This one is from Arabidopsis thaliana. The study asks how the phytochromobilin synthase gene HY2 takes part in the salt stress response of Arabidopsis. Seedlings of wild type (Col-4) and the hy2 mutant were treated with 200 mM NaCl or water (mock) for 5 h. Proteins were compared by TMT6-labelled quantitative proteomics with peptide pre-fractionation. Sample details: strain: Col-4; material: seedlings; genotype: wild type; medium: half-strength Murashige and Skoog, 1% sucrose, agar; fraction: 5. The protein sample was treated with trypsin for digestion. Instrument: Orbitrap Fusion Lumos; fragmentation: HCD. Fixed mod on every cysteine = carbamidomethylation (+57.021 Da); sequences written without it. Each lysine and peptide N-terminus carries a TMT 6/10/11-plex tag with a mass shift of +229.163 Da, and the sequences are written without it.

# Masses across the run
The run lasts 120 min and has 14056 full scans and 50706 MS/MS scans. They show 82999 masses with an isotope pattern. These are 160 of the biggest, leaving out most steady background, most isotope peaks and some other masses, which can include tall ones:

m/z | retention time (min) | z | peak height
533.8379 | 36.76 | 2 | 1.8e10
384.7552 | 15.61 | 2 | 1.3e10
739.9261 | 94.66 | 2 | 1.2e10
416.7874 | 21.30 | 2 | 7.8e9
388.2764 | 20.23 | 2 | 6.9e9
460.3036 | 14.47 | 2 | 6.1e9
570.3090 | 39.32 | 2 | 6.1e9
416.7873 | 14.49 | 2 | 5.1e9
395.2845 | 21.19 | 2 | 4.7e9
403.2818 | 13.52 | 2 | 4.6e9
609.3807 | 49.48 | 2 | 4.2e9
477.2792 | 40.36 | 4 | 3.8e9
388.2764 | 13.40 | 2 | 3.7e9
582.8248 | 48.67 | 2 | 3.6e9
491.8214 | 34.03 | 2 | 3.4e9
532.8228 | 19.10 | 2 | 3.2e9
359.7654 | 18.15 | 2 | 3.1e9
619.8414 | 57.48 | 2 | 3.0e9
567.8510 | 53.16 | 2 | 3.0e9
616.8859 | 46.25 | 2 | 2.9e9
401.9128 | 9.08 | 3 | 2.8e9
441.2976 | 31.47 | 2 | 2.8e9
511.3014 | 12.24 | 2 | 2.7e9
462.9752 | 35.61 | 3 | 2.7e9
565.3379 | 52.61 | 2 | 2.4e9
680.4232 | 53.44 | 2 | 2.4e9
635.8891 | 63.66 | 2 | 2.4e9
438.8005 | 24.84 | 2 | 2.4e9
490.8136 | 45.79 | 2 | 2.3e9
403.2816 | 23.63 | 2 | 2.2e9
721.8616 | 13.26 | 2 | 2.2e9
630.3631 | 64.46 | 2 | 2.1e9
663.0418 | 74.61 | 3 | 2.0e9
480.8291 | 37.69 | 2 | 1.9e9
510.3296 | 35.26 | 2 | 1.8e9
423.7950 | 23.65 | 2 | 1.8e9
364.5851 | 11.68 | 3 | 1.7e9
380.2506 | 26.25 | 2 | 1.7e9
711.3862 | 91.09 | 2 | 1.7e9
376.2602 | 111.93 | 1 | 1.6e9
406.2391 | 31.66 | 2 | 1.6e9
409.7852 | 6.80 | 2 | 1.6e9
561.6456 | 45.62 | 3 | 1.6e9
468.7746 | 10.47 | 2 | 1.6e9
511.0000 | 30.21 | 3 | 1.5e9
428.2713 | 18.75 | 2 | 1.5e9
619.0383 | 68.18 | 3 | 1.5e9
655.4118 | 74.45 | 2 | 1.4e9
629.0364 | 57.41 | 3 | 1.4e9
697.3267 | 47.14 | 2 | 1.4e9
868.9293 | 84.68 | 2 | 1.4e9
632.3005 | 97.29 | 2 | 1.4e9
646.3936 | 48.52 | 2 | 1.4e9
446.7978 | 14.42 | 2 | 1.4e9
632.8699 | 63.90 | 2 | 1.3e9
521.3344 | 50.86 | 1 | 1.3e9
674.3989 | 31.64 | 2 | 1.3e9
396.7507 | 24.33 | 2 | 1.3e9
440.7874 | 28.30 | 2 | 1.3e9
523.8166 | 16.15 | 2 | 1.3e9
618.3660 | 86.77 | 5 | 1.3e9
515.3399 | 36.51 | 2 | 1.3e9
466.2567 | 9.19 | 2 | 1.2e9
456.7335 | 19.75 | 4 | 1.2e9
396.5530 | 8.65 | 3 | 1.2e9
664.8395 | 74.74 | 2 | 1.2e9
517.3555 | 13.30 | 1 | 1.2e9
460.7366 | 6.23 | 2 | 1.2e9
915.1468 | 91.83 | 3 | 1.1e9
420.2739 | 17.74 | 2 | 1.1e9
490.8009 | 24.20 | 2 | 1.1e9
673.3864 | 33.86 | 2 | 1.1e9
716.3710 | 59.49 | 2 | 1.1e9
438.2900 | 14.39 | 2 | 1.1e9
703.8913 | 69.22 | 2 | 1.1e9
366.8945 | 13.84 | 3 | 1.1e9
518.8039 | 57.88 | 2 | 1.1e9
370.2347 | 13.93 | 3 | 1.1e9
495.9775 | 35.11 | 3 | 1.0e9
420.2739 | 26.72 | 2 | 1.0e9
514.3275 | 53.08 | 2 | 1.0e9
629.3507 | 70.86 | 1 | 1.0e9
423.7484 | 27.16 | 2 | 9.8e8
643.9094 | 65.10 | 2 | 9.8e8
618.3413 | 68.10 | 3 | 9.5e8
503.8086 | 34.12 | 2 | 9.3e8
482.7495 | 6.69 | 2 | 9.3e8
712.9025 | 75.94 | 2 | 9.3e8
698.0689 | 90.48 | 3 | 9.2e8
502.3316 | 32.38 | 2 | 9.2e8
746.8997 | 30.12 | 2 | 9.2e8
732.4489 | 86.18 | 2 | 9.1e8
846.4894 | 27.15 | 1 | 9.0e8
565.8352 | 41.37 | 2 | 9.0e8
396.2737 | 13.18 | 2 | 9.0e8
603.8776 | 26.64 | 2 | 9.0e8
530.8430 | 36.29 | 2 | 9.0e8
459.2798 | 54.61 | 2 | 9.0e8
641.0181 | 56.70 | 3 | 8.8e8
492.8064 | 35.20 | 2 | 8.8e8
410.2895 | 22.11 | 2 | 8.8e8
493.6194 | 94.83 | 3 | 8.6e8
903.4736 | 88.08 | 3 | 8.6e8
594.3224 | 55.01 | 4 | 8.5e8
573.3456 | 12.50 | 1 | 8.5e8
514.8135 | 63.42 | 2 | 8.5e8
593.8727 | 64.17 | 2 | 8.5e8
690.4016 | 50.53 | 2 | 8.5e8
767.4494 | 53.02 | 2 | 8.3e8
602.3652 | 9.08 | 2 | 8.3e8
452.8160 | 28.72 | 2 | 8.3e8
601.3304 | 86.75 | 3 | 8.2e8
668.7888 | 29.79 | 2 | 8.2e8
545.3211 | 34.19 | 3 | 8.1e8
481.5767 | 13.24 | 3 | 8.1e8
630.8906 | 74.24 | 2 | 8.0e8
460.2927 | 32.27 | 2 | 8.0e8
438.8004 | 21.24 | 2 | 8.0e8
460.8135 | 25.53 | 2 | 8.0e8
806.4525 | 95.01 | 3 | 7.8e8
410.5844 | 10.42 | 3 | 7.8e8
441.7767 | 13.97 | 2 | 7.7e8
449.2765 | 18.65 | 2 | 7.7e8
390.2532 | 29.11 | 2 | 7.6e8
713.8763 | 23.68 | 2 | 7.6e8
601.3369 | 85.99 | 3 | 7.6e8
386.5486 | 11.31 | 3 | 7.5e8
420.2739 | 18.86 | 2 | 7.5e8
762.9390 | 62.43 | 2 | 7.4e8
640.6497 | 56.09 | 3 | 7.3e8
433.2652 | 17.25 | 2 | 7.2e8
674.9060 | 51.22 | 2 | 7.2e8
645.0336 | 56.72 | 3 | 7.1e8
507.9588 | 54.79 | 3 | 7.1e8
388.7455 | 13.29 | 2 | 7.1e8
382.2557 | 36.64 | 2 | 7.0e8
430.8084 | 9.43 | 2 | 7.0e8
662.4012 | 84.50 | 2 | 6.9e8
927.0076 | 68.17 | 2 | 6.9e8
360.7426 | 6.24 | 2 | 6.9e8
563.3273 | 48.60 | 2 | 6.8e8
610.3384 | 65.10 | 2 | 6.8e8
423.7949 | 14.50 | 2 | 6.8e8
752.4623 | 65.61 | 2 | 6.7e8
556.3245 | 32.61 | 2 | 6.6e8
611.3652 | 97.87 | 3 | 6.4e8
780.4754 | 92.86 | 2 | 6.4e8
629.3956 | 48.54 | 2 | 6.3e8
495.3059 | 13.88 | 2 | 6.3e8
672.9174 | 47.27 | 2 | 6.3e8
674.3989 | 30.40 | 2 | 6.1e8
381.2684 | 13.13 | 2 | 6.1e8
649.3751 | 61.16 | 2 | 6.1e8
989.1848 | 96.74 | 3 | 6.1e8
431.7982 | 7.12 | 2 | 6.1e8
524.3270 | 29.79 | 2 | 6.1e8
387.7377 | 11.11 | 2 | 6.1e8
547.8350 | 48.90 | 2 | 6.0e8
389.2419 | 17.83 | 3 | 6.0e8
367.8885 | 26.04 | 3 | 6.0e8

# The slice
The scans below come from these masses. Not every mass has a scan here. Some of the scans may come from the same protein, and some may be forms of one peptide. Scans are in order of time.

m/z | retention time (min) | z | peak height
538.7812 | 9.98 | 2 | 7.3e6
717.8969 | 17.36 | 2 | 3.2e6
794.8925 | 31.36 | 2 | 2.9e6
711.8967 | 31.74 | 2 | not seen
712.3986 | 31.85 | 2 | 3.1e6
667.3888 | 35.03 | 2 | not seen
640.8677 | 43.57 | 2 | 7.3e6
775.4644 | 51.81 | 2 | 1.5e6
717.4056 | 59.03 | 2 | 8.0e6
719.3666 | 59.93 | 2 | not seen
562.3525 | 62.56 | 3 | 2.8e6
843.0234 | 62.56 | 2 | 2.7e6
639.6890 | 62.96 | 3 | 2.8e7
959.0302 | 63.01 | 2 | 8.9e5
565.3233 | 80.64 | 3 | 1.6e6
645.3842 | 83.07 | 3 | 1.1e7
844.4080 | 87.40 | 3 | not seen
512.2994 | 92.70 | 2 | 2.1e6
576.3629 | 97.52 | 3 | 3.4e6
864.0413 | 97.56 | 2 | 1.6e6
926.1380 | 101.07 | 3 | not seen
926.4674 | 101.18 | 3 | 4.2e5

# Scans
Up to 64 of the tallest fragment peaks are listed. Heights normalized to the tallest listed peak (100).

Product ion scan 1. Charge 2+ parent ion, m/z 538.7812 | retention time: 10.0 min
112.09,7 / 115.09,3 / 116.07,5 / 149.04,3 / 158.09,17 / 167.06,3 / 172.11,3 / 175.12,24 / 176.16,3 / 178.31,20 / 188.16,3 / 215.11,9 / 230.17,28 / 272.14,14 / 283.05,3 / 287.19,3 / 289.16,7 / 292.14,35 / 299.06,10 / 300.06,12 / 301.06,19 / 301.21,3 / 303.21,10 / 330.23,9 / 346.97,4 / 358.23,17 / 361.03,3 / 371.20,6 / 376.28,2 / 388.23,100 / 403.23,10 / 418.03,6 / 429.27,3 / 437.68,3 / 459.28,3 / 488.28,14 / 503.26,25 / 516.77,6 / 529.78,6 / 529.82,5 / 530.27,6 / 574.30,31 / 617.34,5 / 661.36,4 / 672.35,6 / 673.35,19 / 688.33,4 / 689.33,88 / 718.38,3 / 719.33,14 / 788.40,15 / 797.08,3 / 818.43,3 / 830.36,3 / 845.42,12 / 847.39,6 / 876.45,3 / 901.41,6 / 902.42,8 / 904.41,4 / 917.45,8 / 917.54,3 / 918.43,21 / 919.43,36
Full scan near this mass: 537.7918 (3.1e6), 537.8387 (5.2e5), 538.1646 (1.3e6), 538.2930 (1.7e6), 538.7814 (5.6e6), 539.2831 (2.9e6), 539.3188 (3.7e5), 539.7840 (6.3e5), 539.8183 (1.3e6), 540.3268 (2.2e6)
Match: QTDDVGGR
Match probability: 99%
From: Varicose-related protein (VCR, Q9LTT9)
Fragment matches:
R-NH3 immonium	112.09
y1-NH3	158.09
y1	175.12
y2-NH3	215.11
whole tag	230.17
y3-NH3	272.14
y3	289.16
a1	330.23
b1	358.23
y4-NH3	371.20
y4	388.23
b2	459.28
y5	503.26
parent-H2O 2+	529.78
parent-NH3 2+	530.27
b3	574.30
b4	689.33
y7	719.33
b5	788.40
b6	845.42

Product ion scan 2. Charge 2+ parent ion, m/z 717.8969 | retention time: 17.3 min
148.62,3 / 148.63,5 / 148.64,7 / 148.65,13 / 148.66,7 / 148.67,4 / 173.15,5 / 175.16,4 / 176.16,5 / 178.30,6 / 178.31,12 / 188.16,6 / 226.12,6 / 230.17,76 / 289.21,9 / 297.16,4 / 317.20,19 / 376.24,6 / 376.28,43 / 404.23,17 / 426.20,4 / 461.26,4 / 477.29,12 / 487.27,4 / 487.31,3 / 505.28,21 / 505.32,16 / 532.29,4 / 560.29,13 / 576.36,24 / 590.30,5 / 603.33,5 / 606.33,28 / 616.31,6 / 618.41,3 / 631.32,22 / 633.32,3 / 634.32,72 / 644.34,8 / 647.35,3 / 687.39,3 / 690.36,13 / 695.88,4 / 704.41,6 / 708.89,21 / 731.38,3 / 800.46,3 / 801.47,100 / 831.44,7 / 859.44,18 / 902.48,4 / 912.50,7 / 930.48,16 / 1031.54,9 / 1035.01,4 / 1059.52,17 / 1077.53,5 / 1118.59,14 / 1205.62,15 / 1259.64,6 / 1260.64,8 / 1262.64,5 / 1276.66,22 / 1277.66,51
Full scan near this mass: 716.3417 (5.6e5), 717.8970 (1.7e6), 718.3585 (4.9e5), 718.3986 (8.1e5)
Match: SSTEPQAEK
Match probability: 99%
From: Varicose-related protein (VCR, Q9LTT9)
Fragment matches:
int PQ	226.12
whole tag	230.17
a1	289.21
int PQA	297.16
b1	317.20
a2	376.24
y1	376.28
b2	404.23
int EPQA	426.20
a3	477.29
b3-H2O	487.27
y2-H2O	487.31
b3	505.28
y2	505.32
y3	576.36
a4	606.33
b4-H2O	616.31
b4	634.32
y4-NH3	687.39
y4	704.41
parent-H2O 2+	708.89
b5	731.38
y5	801.47
a6	831.44
b6	859.44
y6-H2O	912.50
b8	1059.52
y8	1118.59

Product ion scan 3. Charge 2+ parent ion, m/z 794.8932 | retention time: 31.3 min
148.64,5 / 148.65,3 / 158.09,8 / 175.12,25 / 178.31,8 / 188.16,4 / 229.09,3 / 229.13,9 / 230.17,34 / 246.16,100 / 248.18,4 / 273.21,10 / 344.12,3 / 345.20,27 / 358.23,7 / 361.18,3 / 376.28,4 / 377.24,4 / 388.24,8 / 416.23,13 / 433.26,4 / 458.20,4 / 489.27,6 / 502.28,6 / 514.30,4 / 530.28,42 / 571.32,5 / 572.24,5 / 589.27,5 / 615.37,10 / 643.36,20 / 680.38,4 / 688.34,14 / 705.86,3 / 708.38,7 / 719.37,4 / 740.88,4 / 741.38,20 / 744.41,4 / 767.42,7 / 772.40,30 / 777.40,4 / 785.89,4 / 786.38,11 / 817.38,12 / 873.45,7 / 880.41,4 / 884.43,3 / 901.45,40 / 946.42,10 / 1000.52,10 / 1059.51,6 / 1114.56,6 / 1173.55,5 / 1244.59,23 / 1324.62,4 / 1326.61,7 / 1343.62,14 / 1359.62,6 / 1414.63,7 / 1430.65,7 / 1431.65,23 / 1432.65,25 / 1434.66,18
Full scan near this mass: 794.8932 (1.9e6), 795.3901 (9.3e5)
Match: DANIEEVNNDAR
Match probability: 99%
From: Varicose-related protein (VCR, Q9LTT9)
Fragment matches:
y1-NH3	158.09
y1	175.12
int NN	229.09
y2-NH3	229.13
whole tag	230.17
y2	246.16
int NND	344.12
b1	345.20
y3	361.18
a2	388.24
b2	416.23
y4-NH3	458.20
a3	502.28
b3	530.28
y5-NH3	572.24
y5	589.27
a4	615.37
b4	643.36
y6	688.34
a5	744.41
b5	772.40
parent-H2O 2+	785.89
parent-NH3 2+	786.38
y7	817.38
a6	873.45
b6-NH3	884.43
b6	901.45
y8	946.42
b7	1000.52
y9	1059.51
b8	1114.56
y10	1173.55
y11	1244.59
b10-NH3	1326.61
b10	1343.62

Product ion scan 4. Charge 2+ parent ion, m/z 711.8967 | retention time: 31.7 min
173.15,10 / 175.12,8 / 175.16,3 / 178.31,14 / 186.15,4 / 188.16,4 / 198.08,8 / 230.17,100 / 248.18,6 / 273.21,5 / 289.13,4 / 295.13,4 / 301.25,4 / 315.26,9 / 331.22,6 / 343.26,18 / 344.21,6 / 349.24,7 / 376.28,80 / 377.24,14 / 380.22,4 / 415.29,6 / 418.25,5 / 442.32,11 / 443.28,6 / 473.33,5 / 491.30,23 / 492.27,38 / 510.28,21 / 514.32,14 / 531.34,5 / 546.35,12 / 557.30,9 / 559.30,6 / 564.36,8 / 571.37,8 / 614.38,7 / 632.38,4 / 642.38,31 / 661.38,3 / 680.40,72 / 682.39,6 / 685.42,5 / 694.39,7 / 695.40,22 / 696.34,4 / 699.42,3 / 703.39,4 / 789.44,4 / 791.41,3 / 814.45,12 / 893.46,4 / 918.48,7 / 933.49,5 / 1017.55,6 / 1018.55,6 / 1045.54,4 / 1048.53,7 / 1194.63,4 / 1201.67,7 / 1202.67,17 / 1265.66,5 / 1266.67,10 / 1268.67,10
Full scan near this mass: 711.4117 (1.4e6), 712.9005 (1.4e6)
Match: TSLTGAGDDK
Match probability: 80%
Other contenders: something else [20%]
From: Leucine-rich repeat receptor-like serine/threonine-protein kinase BAM1 (BAM1, O49545), if the peptide is right
Fragment matches:
whole tag	230.17
b1	331.22
y1	376.28
b2	418.25
y2	491.30
b3	531.34
b4	632.38
y6	791.41

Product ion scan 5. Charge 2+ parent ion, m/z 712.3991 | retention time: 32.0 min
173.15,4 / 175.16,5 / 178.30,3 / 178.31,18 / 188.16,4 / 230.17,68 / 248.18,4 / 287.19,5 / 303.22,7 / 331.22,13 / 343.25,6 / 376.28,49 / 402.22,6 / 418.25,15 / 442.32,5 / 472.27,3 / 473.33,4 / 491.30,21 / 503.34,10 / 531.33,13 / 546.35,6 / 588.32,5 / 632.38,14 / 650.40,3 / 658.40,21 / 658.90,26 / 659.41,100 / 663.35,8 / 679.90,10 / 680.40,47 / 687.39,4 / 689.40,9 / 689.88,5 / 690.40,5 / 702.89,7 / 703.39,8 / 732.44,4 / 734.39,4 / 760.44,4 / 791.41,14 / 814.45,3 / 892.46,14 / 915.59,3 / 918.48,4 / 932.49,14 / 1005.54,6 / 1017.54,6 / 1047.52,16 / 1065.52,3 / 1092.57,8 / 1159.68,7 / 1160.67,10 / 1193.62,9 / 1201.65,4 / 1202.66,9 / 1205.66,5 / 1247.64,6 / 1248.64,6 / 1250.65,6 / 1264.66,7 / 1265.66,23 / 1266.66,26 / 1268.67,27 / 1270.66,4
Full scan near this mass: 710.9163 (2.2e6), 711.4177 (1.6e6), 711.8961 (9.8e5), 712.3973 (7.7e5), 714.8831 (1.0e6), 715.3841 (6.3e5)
Match: TSLTGAGDDK as its M+1 isotope
Match probability: 99%
From: Leucine-rich repeat receptor-like serine/threonine-protein kinase BAM1 (BAM1, O49545)
Fragment matches:
whole tag	230.17
a1	303.22
b1	331.22
y1	376.28
b2	418.25
y2	491.30
a3	503.34
b3	531.33
y3-H2O	588.32
b4	632.38
y4	663.35
b5	689.40
parent-H2O 2+	702.89
parent-H2O 2+ isotope	703.39
a6	732.44
y5	734.39
b6	760.44
y6	791.41
y7	892.46
b8	932.49
y8	1005.54
b9	1047.52
y9	1092.57

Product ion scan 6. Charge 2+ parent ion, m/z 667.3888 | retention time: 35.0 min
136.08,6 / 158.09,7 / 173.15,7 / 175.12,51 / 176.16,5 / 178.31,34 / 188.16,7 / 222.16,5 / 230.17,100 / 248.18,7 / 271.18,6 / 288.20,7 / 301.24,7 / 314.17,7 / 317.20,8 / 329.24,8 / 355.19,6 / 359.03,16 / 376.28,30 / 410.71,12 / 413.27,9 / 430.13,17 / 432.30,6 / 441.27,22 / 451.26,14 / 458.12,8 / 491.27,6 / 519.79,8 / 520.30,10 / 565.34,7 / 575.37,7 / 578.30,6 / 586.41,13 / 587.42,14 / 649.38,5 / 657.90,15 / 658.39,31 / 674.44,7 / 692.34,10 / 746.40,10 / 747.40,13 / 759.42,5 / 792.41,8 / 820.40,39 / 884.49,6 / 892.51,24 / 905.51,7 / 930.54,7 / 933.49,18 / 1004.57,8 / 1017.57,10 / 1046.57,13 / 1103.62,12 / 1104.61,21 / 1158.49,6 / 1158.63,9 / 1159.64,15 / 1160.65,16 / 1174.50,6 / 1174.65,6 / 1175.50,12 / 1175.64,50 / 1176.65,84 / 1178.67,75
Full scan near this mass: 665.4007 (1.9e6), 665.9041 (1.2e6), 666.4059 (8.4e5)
Match: SSSSNQILLR
Match probability: 99%
From: Golgin candidate 6 (GC6, B0F9L4)
Fragment matches:
y1-NH3	158.09
y1	175.12
whole tag	230.17
y2-NH3	271.18
y2	288.20
b1	317.20
b3	491.27
b4	578.30
parent-H2O 2+	658.39
b5	692.34
a6	792.41
b6	820.40
y8	930.54
b7	933.49
y9	1017.57
b8	1046.57

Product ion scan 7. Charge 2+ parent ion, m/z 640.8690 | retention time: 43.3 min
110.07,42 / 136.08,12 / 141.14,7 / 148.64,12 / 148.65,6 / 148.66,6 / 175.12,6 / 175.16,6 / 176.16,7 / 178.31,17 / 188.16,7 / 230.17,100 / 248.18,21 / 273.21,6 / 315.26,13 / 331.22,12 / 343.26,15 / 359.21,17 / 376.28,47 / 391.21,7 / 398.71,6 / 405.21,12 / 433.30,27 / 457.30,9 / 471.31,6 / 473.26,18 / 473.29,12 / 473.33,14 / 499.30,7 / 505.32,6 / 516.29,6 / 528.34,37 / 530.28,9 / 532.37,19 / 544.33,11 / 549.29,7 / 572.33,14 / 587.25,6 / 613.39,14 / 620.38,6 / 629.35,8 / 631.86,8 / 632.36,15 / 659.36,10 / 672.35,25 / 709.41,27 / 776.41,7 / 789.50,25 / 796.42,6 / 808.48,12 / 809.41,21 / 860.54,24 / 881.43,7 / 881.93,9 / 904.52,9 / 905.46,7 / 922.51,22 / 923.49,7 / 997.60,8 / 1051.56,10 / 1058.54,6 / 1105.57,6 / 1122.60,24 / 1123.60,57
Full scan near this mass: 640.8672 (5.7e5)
Match: ENVGFEK
Match probability: 99%
From: Varicose-related protein (VCR, Q9LTT9)
Fragment matches:
whole tag	230.17
a1	331.22
b1	359.21
y1	376.28
b2	473.26
y2	505.32
a3	544.33
b3	572.33
b4	629.35
parent-H2O 2+	631.86
y4	709.41
b5	776.41
y5	808.48
y6-H2O	904.52
b6	905.46

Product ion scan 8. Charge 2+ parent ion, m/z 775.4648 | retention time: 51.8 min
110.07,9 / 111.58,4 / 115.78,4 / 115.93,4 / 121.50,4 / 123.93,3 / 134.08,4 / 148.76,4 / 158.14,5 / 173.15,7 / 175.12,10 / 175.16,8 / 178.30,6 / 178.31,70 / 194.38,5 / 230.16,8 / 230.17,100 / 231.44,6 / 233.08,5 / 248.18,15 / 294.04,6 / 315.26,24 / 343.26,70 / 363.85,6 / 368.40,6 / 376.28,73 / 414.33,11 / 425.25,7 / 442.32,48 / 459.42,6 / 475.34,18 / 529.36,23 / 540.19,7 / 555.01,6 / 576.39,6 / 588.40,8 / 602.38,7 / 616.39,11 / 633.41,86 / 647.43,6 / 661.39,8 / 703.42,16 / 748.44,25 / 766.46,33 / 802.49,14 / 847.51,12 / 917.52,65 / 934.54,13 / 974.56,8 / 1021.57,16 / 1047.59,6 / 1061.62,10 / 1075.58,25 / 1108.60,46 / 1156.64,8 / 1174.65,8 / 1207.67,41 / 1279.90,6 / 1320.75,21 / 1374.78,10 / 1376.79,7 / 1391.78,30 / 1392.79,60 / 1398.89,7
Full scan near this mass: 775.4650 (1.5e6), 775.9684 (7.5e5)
Match: LVSSSVDGTVK
Match probability: 99%
From: Varicose-related protein (VCR, Q9LTT9)
Fragment matches:
whole tag	230.17
a1	315.26
b1	343.26
y1	376.28
a2	414.33
b2	442.32
y2	475.34
b3	529.36
y3	576.39
a4	588.40
b4	616.39
y4	633.41
b5	703.42
y5	748.44
parent-H2O 2+	766.46
b6	802.49
y6	847.51
b7	917.52
y7	934.54
y8	1021.57
a9	1047.59
b9	1075.58
y9	1108.60
b10-H2O	1156.64
b10	1174.65
y10	1207.67

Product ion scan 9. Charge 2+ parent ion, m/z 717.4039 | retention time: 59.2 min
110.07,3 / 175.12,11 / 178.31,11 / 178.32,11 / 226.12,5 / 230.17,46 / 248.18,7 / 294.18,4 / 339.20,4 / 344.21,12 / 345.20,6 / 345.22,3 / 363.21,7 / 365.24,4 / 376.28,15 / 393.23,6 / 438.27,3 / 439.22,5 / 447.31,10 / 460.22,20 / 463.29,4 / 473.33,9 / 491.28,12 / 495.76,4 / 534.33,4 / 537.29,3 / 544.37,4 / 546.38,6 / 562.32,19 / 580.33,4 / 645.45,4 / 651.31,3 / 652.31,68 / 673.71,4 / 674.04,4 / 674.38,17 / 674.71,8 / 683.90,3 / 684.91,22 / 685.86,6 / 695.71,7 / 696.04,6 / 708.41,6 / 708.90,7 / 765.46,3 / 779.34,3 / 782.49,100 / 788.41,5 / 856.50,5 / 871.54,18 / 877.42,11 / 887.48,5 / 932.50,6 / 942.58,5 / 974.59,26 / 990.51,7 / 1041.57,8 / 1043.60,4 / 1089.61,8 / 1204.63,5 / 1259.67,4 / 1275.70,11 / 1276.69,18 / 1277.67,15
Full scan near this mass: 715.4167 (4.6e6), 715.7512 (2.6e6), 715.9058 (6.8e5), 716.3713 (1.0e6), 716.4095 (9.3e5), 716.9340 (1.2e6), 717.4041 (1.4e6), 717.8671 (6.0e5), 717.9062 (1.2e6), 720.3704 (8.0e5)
Match: YGSDPQLVLGR
Match probability: 99%
From: Varicose-related protein (VCR, Q9LTT9)
Fragment matches:
y1	175.12
whole tag	230.17
int PQL	339.20
y3	345.22
a1	365.24
b1	393.23
int PQLV	438.27
b3	537.29
b4	652.31
y7-NH3	765.46
y7	782.49
b6	877.42
b7	990.51
y10	1041.57

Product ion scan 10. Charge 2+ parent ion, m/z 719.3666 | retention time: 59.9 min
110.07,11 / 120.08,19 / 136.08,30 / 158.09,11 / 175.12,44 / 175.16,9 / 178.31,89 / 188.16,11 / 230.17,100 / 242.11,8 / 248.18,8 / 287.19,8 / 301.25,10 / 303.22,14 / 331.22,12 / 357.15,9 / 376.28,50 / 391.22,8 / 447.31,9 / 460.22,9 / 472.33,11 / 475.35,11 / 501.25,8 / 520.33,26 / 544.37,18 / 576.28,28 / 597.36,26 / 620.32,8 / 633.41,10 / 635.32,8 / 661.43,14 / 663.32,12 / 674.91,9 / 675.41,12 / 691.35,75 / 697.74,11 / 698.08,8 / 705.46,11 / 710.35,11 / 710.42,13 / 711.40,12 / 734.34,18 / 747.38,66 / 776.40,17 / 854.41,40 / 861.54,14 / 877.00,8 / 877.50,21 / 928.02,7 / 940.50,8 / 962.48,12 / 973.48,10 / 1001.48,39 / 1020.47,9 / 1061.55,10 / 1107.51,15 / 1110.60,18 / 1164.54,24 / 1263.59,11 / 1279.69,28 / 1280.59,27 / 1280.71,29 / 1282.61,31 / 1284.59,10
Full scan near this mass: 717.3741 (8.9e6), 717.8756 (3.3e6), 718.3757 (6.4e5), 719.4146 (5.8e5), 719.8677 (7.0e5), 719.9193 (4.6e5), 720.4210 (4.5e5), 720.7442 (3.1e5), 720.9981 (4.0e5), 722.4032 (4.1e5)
Match: TSSADYFYVR
Match probability: 99%
From: Varicose-related protein (VCR, Q9LTT9)
Fragment matches:
F immonium	120.08
Y immonium	136.08
y1-NH3	158.09
y1	175.12
whole tag	230.17
a1	303.22
b1	331.22
b5	691.35
parent-H2O 2+	710.35
y5	747.38
b6	854.41
a7	973.48
b7	1001.48
y8	1020.47
y9	1107.51
b8	1164.54
Probably mixed in: SSGDSIWVK (2+), giving y1 376.28, y2 475.35, b4 576.28, y3 661.43, b5 663.32, b6 776.40, y5 861.54, b7 962.48, b8 1061.55

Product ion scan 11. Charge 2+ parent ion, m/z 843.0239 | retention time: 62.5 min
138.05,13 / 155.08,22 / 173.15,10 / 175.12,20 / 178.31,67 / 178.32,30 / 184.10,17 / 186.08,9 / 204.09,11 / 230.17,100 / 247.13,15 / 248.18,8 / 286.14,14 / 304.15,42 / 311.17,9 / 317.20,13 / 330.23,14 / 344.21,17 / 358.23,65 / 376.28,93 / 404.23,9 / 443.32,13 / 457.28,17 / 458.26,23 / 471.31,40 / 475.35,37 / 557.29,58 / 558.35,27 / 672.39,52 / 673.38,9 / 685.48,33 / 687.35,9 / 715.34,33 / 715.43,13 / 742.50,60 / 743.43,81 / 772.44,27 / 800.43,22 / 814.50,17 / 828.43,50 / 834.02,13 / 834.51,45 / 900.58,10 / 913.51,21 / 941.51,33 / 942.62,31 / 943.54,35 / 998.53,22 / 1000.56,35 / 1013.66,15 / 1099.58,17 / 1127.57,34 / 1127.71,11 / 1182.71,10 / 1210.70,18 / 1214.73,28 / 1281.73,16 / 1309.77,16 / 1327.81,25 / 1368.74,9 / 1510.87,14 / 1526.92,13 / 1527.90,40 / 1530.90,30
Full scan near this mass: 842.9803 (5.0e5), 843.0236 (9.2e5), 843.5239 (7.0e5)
Match: QLSNAVTGPIVK
Match probability: 99%
From: Varicose-related protein (VCR, Q9LTT9)
Fragment matches:
int GP	155.08
whole tag	230.17
a1	330.23
b1	358.23
y1	376.28
a2	443.32
b2	471.31
y2	475.35
b3	558.35
b4	672.39
y4	685.48
a5	715.43
y5	742.50
b5	743.43
parent-H2O 2+	834.02
parent-NH3 2+	834.51
y7	942.62
b7	943.54
b8	1000.56
y8	1013.66
y9	1127.71
a10	1182.71
b10	1210.70
y10	1214.73
b11	1309.77
y11	1327.81

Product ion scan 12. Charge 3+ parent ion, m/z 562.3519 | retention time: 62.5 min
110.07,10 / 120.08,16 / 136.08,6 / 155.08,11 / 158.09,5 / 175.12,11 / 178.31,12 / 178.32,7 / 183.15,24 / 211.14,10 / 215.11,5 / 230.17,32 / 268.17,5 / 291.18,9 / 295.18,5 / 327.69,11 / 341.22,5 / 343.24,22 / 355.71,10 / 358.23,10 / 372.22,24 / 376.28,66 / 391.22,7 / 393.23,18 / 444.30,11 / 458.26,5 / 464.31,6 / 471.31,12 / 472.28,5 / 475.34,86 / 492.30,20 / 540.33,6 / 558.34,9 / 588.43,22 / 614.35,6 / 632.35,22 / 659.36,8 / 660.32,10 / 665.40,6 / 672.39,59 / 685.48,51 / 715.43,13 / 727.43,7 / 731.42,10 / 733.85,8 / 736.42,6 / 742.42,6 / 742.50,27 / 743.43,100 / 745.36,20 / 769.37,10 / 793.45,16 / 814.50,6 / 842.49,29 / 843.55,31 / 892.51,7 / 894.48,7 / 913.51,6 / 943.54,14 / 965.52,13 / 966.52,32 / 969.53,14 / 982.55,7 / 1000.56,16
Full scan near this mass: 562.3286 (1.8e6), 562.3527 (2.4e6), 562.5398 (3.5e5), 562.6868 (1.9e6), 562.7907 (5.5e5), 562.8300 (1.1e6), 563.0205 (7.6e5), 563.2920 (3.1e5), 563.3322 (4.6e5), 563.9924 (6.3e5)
Same neutral mass as scan 11, at another charge and at about the same time. Shared peaks include that scan's b4, b5, b7, b8, y1, y2, y4 and y5.
Match: QLSNAVTGPIVK
Match probability: 99%
From: Varicose-related protein (VCR, Q9LTT9)
Fragment matches:
int GP	155.08
int PI-CO	183.15
int PI	211.14
whole tag	230.17
int GPI	268.17
y4 2+	343.24
b1	358.23
y1	376.28
b2	471.31
y2	475.34
b3-H2O	540.33
b3	558.34
y3	588.43
b4	672.39
y4	685.48
a5	715.43
y5	742.50
b5	743.43
a6	814.50
b6	842.49
y6	843.55
b7	943.54
b8-H2O	982.55
b8	1000.56
Probably mixed in: YVPFGVGR (2+), giving y1 175.12, b2 492.30, y6 632.35, y7 731.42, b4 736.42, b5 793.45, b6 892.51

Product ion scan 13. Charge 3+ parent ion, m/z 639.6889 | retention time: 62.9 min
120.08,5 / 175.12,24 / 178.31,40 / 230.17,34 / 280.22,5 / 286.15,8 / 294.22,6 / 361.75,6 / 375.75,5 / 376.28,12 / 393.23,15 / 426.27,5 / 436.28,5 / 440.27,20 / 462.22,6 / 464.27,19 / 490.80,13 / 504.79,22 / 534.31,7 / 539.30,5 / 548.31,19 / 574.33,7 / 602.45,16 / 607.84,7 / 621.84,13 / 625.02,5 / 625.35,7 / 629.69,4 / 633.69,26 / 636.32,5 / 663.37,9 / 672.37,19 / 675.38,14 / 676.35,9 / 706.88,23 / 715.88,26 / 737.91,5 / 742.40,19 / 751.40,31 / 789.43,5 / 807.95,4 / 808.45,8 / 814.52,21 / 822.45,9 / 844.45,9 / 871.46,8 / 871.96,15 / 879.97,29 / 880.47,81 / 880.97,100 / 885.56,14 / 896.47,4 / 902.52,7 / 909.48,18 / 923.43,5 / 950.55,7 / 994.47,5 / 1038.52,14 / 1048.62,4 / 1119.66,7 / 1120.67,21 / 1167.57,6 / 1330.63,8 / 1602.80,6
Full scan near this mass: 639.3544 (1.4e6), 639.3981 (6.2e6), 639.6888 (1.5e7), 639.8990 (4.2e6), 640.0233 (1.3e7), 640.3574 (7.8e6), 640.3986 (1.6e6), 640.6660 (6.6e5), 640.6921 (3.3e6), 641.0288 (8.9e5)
Match: KYEESFTSALQR
Match probability: 99%
From: Varicose-related protein (VCR, Q9LTT9) (or a close relative)
Fragment matches:
F immonium	120.08
y1	175.12
whole tag	230.17
y2-NH3	286.15
b1 2+	294.22
b2 2+	375.75
b3 2+	440.27
b4 2+	504.79
b5-H2O 2+	539.30
b5 2+	548.31
y5	574.33
b6 2+	621.84
parent-H2O 3+	633.69
b7-H2O 2+	663.37
b7 2+	672.37
y6	675.38
b8-H2O 2+	706.88
b8 2+	715.88
b9-H2O 2+	742.40
b9 2+	751.40
b10 2+	807.95
b10 2+ isotope	808.45
y7	822.45
y8	909.48
y9	1038.52
y10	1167.57
y11	1330.63
Probably mixed in: YAPDLIK (2+), giving y1 376.28, b2 464.27, y3 602.45, b4 676.35, b5 789.43, y5 814.52, y6 885.56, b6 902.52

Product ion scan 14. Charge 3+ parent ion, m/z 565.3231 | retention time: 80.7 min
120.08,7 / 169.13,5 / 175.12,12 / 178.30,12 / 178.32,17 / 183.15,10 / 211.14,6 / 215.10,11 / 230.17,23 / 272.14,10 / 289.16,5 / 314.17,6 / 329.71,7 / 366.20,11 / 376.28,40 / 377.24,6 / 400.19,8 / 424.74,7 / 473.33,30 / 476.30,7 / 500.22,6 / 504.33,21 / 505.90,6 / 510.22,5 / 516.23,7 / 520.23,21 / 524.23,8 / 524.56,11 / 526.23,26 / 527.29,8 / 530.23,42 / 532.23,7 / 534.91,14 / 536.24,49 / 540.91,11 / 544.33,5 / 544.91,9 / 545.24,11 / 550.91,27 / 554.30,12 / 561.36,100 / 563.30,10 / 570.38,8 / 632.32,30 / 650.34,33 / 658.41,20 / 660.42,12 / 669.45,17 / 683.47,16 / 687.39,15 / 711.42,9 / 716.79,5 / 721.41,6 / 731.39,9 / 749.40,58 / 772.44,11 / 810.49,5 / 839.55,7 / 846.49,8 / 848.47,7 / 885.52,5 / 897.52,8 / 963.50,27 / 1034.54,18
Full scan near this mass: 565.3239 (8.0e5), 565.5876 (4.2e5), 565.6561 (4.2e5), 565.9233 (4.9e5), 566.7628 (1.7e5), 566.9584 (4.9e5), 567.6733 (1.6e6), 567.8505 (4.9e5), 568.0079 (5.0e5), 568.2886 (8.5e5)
Match: DAFSVVDAVGQK
Match probability: 99%
From: Golgin candidate 6 (GC6, B0F9L4)
Fragment matches:
F immonium	120.08
whole tag	230.17
int VVD	314.17
y1	376.28
y2	504.33
y3-NH3	544.33
y3	561.36
b3	563.30
b4-H2O	632.32
b4	650.34
y4	660.42
a5	721.41
b5-H2O	731.39
b5	749.40
y6	846.49
b6	848.47
b7	963.50
b8	1034.54
Probably mixed in: LTQAELVALPTGPR (3+), giving y1 175.12, y5 527.29, y7 711.42, b5 772.44, y8 810.49, b6 885.52

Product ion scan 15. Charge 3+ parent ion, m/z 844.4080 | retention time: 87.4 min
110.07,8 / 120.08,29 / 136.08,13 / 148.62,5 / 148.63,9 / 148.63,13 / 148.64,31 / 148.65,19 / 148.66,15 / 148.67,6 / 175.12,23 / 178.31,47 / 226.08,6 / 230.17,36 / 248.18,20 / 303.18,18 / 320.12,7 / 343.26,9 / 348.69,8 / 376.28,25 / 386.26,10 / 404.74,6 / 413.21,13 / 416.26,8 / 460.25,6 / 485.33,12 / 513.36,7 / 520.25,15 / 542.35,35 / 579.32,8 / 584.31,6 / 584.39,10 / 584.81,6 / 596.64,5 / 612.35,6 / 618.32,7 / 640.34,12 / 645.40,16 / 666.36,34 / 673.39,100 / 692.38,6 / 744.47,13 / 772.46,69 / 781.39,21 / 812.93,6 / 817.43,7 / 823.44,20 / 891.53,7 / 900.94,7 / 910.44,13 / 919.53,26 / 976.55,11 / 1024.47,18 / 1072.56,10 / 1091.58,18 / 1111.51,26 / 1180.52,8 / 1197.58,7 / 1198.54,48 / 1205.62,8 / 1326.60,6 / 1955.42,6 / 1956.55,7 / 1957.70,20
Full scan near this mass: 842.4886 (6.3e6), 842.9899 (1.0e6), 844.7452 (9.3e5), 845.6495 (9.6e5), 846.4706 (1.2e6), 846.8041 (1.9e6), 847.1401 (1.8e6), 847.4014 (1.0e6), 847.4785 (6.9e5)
Match: GVVGMVFGDNQSSNEDSYIQR
Match probability: 99%
From: Golgin candidate 6 (GC6, B0F9L4)
Fragment matches:
F immonium	120.08
Y immonium	136.08
y1	175.12
whole tag	230.17
y2	303.18
int FGD	320.12
b2	386.26
y3	416.26
b3	485.33
b4	542.35
y4	579.32
a5	645.40
y5	666.36
b5	673.39
a6	744.47
b6	772.46
y6	781.39
a7	891.53
y7	910.44
b7	919.53
b8	976.55
y8	1024.47
b9	1091.58
y9	1111.51
y10-H2O	1180.52
y10	1198.54
b10	1205.62
y11	1326.60

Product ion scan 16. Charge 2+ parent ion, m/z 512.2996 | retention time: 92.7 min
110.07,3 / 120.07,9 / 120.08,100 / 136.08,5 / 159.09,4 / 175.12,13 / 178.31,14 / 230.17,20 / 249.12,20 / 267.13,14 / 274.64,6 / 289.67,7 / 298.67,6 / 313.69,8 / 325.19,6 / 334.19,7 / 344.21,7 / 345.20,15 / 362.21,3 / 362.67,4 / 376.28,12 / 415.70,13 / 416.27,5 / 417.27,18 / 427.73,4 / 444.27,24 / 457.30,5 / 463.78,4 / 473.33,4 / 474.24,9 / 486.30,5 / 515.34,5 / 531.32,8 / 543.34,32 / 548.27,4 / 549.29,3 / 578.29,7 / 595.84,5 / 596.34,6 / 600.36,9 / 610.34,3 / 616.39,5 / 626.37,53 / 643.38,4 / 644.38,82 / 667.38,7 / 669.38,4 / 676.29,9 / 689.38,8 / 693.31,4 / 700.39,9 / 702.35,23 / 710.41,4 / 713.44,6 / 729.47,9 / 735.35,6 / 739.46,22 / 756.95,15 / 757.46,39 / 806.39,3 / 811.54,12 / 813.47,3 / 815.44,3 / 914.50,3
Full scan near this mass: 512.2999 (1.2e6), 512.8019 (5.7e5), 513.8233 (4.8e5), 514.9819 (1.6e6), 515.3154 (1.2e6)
Match: DVVTLFT
Match probability: 99%
From: Cation-chloride cotransporter 1 (CCC1, Q2UVJ5)
Fragment matches:
y1	120.07
F immonium	120.08
whole tag	230.17
y2-H2O	249.12
y2	267.13
b1	345.20
y3-H2O	362.21
a2	416.27
b2	444.27
a3	515.34
b3	543.34
a4	616.39
b4-H2O	626.37
b4	644.38
a5	729.47
b5-H2O	739.46
b5	757.46

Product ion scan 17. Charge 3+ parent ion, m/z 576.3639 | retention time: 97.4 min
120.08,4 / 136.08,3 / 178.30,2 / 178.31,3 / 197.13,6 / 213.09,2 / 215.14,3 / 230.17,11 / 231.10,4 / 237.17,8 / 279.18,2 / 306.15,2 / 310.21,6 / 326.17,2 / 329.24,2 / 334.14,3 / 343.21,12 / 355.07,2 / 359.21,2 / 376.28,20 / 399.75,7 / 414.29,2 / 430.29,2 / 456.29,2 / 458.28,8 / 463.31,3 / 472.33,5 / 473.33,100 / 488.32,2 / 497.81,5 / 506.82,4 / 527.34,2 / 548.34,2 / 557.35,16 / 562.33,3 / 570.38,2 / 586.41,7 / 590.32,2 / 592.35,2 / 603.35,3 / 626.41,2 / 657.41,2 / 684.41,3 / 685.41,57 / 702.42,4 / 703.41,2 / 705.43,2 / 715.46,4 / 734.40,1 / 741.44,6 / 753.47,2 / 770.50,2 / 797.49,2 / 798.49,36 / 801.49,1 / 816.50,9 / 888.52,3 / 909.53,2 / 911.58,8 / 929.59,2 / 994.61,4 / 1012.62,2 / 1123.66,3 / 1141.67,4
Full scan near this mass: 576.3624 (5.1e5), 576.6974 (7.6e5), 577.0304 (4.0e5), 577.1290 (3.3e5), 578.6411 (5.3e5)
Match: EVVQILTEIPK
Match probability: 99%
From: Leucine-rich repeat receptor-like serine/threonine-protein kinase BAM1 (BAM1, O49545) (or a close relative)
Fragment matches:
int LT-H2O	197.13
int TE-H2O	213.09
int LT	215.14
whole tag	230.17
int TE	231.10
y2 2+	237.17
b1	359.21
y1	376.28
y5-H2O 2+	399.75
a2	430.29
y6-H2O 2+	456.29
b2	458.28
y2	473.33
b3	557.35
y3	586.41
a4	657.41
b4	685.41
y4	715.46
a5	770.50
b5	798.49
y5	816.50
b6	911.58
y6	929.59
b7-H2O	994.61
b7	1012.62
b8-H2O	1123.66
b8	1141.67

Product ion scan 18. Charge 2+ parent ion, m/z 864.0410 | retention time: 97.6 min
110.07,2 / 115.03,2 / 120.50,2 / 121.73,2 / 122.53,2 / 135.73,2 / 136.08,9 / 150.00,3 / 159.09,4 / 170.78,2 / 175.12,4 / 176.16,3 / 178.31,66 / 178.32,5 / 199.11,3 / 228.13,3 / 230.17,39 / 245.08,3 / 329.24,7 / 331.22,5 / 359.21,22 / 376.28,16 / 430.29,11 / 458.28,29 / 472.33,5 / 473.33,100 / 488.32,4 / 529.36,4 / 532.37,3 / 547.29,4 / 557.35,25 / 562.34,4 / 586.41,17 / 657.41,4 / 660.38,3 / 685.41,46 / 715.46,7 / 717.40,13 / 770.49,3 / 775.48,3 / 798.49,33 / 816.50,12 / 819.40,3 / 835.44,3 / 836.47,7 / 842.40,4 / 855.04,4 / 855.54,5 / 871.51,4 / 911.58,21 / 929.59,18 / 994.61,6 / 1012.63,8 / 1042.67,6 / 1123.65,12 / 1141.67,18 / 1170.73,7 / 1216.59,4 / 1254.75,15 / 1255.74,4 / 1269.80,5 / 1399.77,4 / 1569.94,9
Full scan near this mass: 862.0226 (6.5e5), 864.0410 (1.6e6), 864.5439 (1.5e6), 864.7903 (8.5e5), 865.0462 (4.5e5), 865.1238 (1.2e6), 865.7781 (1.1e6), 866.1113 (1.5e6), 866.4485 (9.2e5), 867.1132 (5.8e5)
Same neutral mass as scan 17, at another charge and at about the same time. The peaks in common include that scan's b7, b8, y1, y2, y3, y4, y5 and y6.
Match: EVVQILTEIPK
Match probability: 99%
From: Leucine-rich repeat receptor-like serine/threonine-protein kinase BAM1 (BAM1, O49545) (or a close relative)
Fragment matches:
int VQ	228.13
whole tag	230.17
a1	331.22
b1	359.21
y1	376.28
a2	430.29
b2	458.28
y2	473.33
a3	529.36
b3	557.35
y3	586.41
a4	657.41
b4	685.41
y4	715.46
b5	798.49
y5	816.50
parent-H2O 2+	855.04
parent-H2O 2+ isotope	855.54
b6	911.58
y6	929.59
b7-H2O	994.61
b7	1012.63
y7	1042.67
b8-H2O	1123.65
b8	1141.67
y8	1170.73
b9	1254.75
y9	1269.80

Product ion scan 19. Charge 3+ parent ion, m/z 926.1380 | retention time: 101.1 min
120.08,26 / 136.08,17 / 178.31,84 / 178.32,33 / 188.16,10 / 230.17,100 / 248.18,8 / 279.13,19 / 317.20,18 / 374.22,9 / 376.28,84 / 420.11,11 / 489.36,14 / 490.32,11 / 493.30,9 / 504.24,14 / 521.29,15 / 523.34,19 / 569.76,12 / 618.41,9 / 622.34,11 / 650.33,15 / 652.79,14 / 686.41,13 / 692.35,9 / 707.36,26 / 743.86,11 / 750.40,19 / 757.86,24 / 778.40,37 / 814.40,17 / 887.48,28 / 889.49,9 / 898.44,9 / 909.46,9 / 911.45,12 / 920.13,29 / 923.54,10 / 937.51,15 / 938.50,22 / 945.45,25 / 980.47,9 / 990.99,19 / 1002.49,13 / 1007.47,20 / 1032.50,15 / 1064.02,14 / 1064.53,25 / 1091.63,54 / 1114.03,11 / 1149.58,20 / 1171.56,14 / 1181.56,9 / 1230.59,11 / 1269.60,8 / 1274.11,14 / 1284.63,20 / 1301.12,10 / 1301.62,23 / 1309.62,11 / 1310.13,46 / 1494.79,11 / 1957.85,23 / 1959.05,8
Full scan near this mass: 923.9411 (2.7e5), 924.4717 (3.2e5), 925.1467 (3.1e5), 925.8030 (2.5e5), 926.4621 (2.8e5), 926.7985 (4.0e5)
Match: SM(ox)DLSNNMFTGEIPASFAELK
Match probability: 90%
From: Leucine-rich repeat receptor-like serine/threonine-protein kinase BAM1 (BAM1, O49545)
Fragment matches:
F immonium	120.08
whole tag	230.17
b1	317.20
y1	376.28
y2	489.36
y3	618.41
b4	692.35
parent-H2O 3+	920.13
y6	923.54
y16-NH3 2+	990.99
b7	1007.47
y8	1091.63
y20 2+	1230.59

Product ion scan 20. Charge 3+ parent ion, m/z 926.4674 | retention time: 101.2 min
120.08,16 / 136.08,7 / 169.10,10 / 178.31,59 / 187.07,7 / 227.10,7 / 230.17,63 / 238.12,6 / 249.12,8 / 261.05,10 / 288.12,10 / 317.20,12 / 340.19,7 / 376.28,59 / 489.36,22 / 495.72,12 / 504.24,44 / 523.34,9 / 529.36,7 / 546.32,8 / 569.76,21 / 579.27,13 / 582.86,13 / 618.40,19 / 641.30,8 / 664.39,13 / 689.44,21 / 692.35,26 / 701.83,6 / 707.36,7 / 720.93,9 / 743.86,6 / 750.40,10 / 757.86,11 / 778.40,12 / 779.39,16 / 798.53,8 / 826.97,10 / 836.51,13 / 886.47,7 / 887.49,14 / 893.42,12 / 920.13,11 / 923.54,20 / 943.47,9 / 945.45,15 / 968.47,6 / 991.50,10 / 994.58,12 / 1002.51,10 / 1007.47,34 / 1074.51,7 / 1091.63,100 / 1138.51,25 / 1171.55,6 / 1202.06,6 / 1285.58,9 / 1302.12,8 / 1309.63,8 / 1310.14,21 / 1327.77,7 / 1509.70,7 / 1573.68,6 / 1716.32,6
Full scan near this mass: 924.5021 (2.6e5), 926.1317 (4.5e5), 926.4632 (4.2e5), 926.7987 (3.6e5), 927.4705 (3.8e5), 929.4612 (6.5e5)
Match: SM(ox)DLSNNMFTGEIPASFAELK as its M+1 isotope
Match probability: 90%
From: Leucine-rich repeat receptor-like serine/threonine-protein kinase BAM1 (BAM1, O49545)
Fragment matches:
F immonium	120.08
int PA	169.10
int GE	187.07
whole tag	230.17
int FT	249.12
int TGE	288.12
b1	317.20
int EIP	340.19
y1	376.28
y2	489.36
y8 2+	546.32
b3	579.27
y3	618.40
y4	689.44
b4	692.35
b5	779.39
y5	836.51
b6	893.42
y6	923.54
b7-CH4SO	943.47
y7	994.58
b7	1007.47
b8-CH4SO	1074.51
y8	1091.63
b8	1138.51
b9	1285.58

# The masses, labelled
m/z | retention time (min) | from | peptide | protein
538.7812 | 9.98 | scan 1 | QTDDVGGR | VCR
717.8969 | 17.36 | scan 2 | SSTEPQAEK | VCR
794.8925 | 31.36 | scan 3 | DANIEEVNNDAR | VCR
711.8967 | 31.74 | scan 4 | TSLTGAGDDK (uncertain) | BAM1, if the peptide is right
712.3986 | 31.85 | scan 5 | TSLTGAGDDK as its M+1 isotope | BAM1
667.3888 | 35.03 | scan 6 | SSSSNQILLR | GC6
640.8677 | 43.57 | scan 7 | ENVGFEK | VCR
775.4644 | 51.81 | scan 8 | LVSSSVDGTVK | VCR
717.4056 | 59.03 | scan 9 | YGSDPQLVLGR | VCR
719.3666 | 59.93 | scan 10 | TSSADYFYVR | VCR
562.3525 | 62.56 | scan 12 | QLSNAVTGPIVK | VCR
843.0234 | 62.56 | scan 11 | QLSNAVTGPIVK | VCR
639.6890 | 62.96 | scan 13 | KYEESFTSALQR | VCR (or a close relative)
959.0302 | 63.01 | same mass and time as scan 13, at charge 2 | KYEESFTSALQR | VCR (or a close relative)
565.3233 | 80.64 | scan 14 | DAFSVVDAVGQK | GC6
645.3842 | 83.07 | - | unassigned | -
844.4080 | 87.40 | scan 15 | GVVGMVFGDNQSSNEDSYIQR | GC6
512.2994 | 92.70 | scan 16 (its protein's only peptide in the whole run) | DVVTLFT | CCC1 (rests on one peptide)
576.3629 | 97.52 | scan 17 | EVVQILTEIPK | BAM1 (or a close relative)
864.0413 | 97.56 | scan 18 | EVVQILTEIPK | BAM1 (or a close relative)
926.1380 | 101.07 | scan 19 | SM(ox)DLSNNMFTGEIPASFAELK | BAM1
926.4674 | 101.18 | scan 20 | SM(ox)DLSNNMFTGEIPASFAELK as its M+1 isotope | BAM1

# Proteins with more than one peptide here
- Scans 1, 2, 3, 7, 8, 9, 10, 11, 12 and 13: 9 peptides of Varicose-related protein (VCR, Q9LTT9). These scans cover residues 176-186, 356-366, 444-452, 546-552, 678-695, 761-772, 943-954 and 1218-1229 of its 1340 residues. 1 of the peptides could also come from a close relative.
- Scans 5, 17, 18, 19 and 20: 3 peptides of Leucine-rich repeat receptor-like serine/threonine-protein kinase BAM1 (BAM1, O49545). These scans cover residues 34-43, 291-311 and 960-970 of its 1003 residues. 1 of the peptides could also come from a close relative. Scan 4 may belong here too.
- Scans 6, 14 and 15: 3 peptides of Golgin candidate 6 (GC6, B0F9L4). These scans cover residues 9-29, 244-253 and 590-601 of its 914 residues.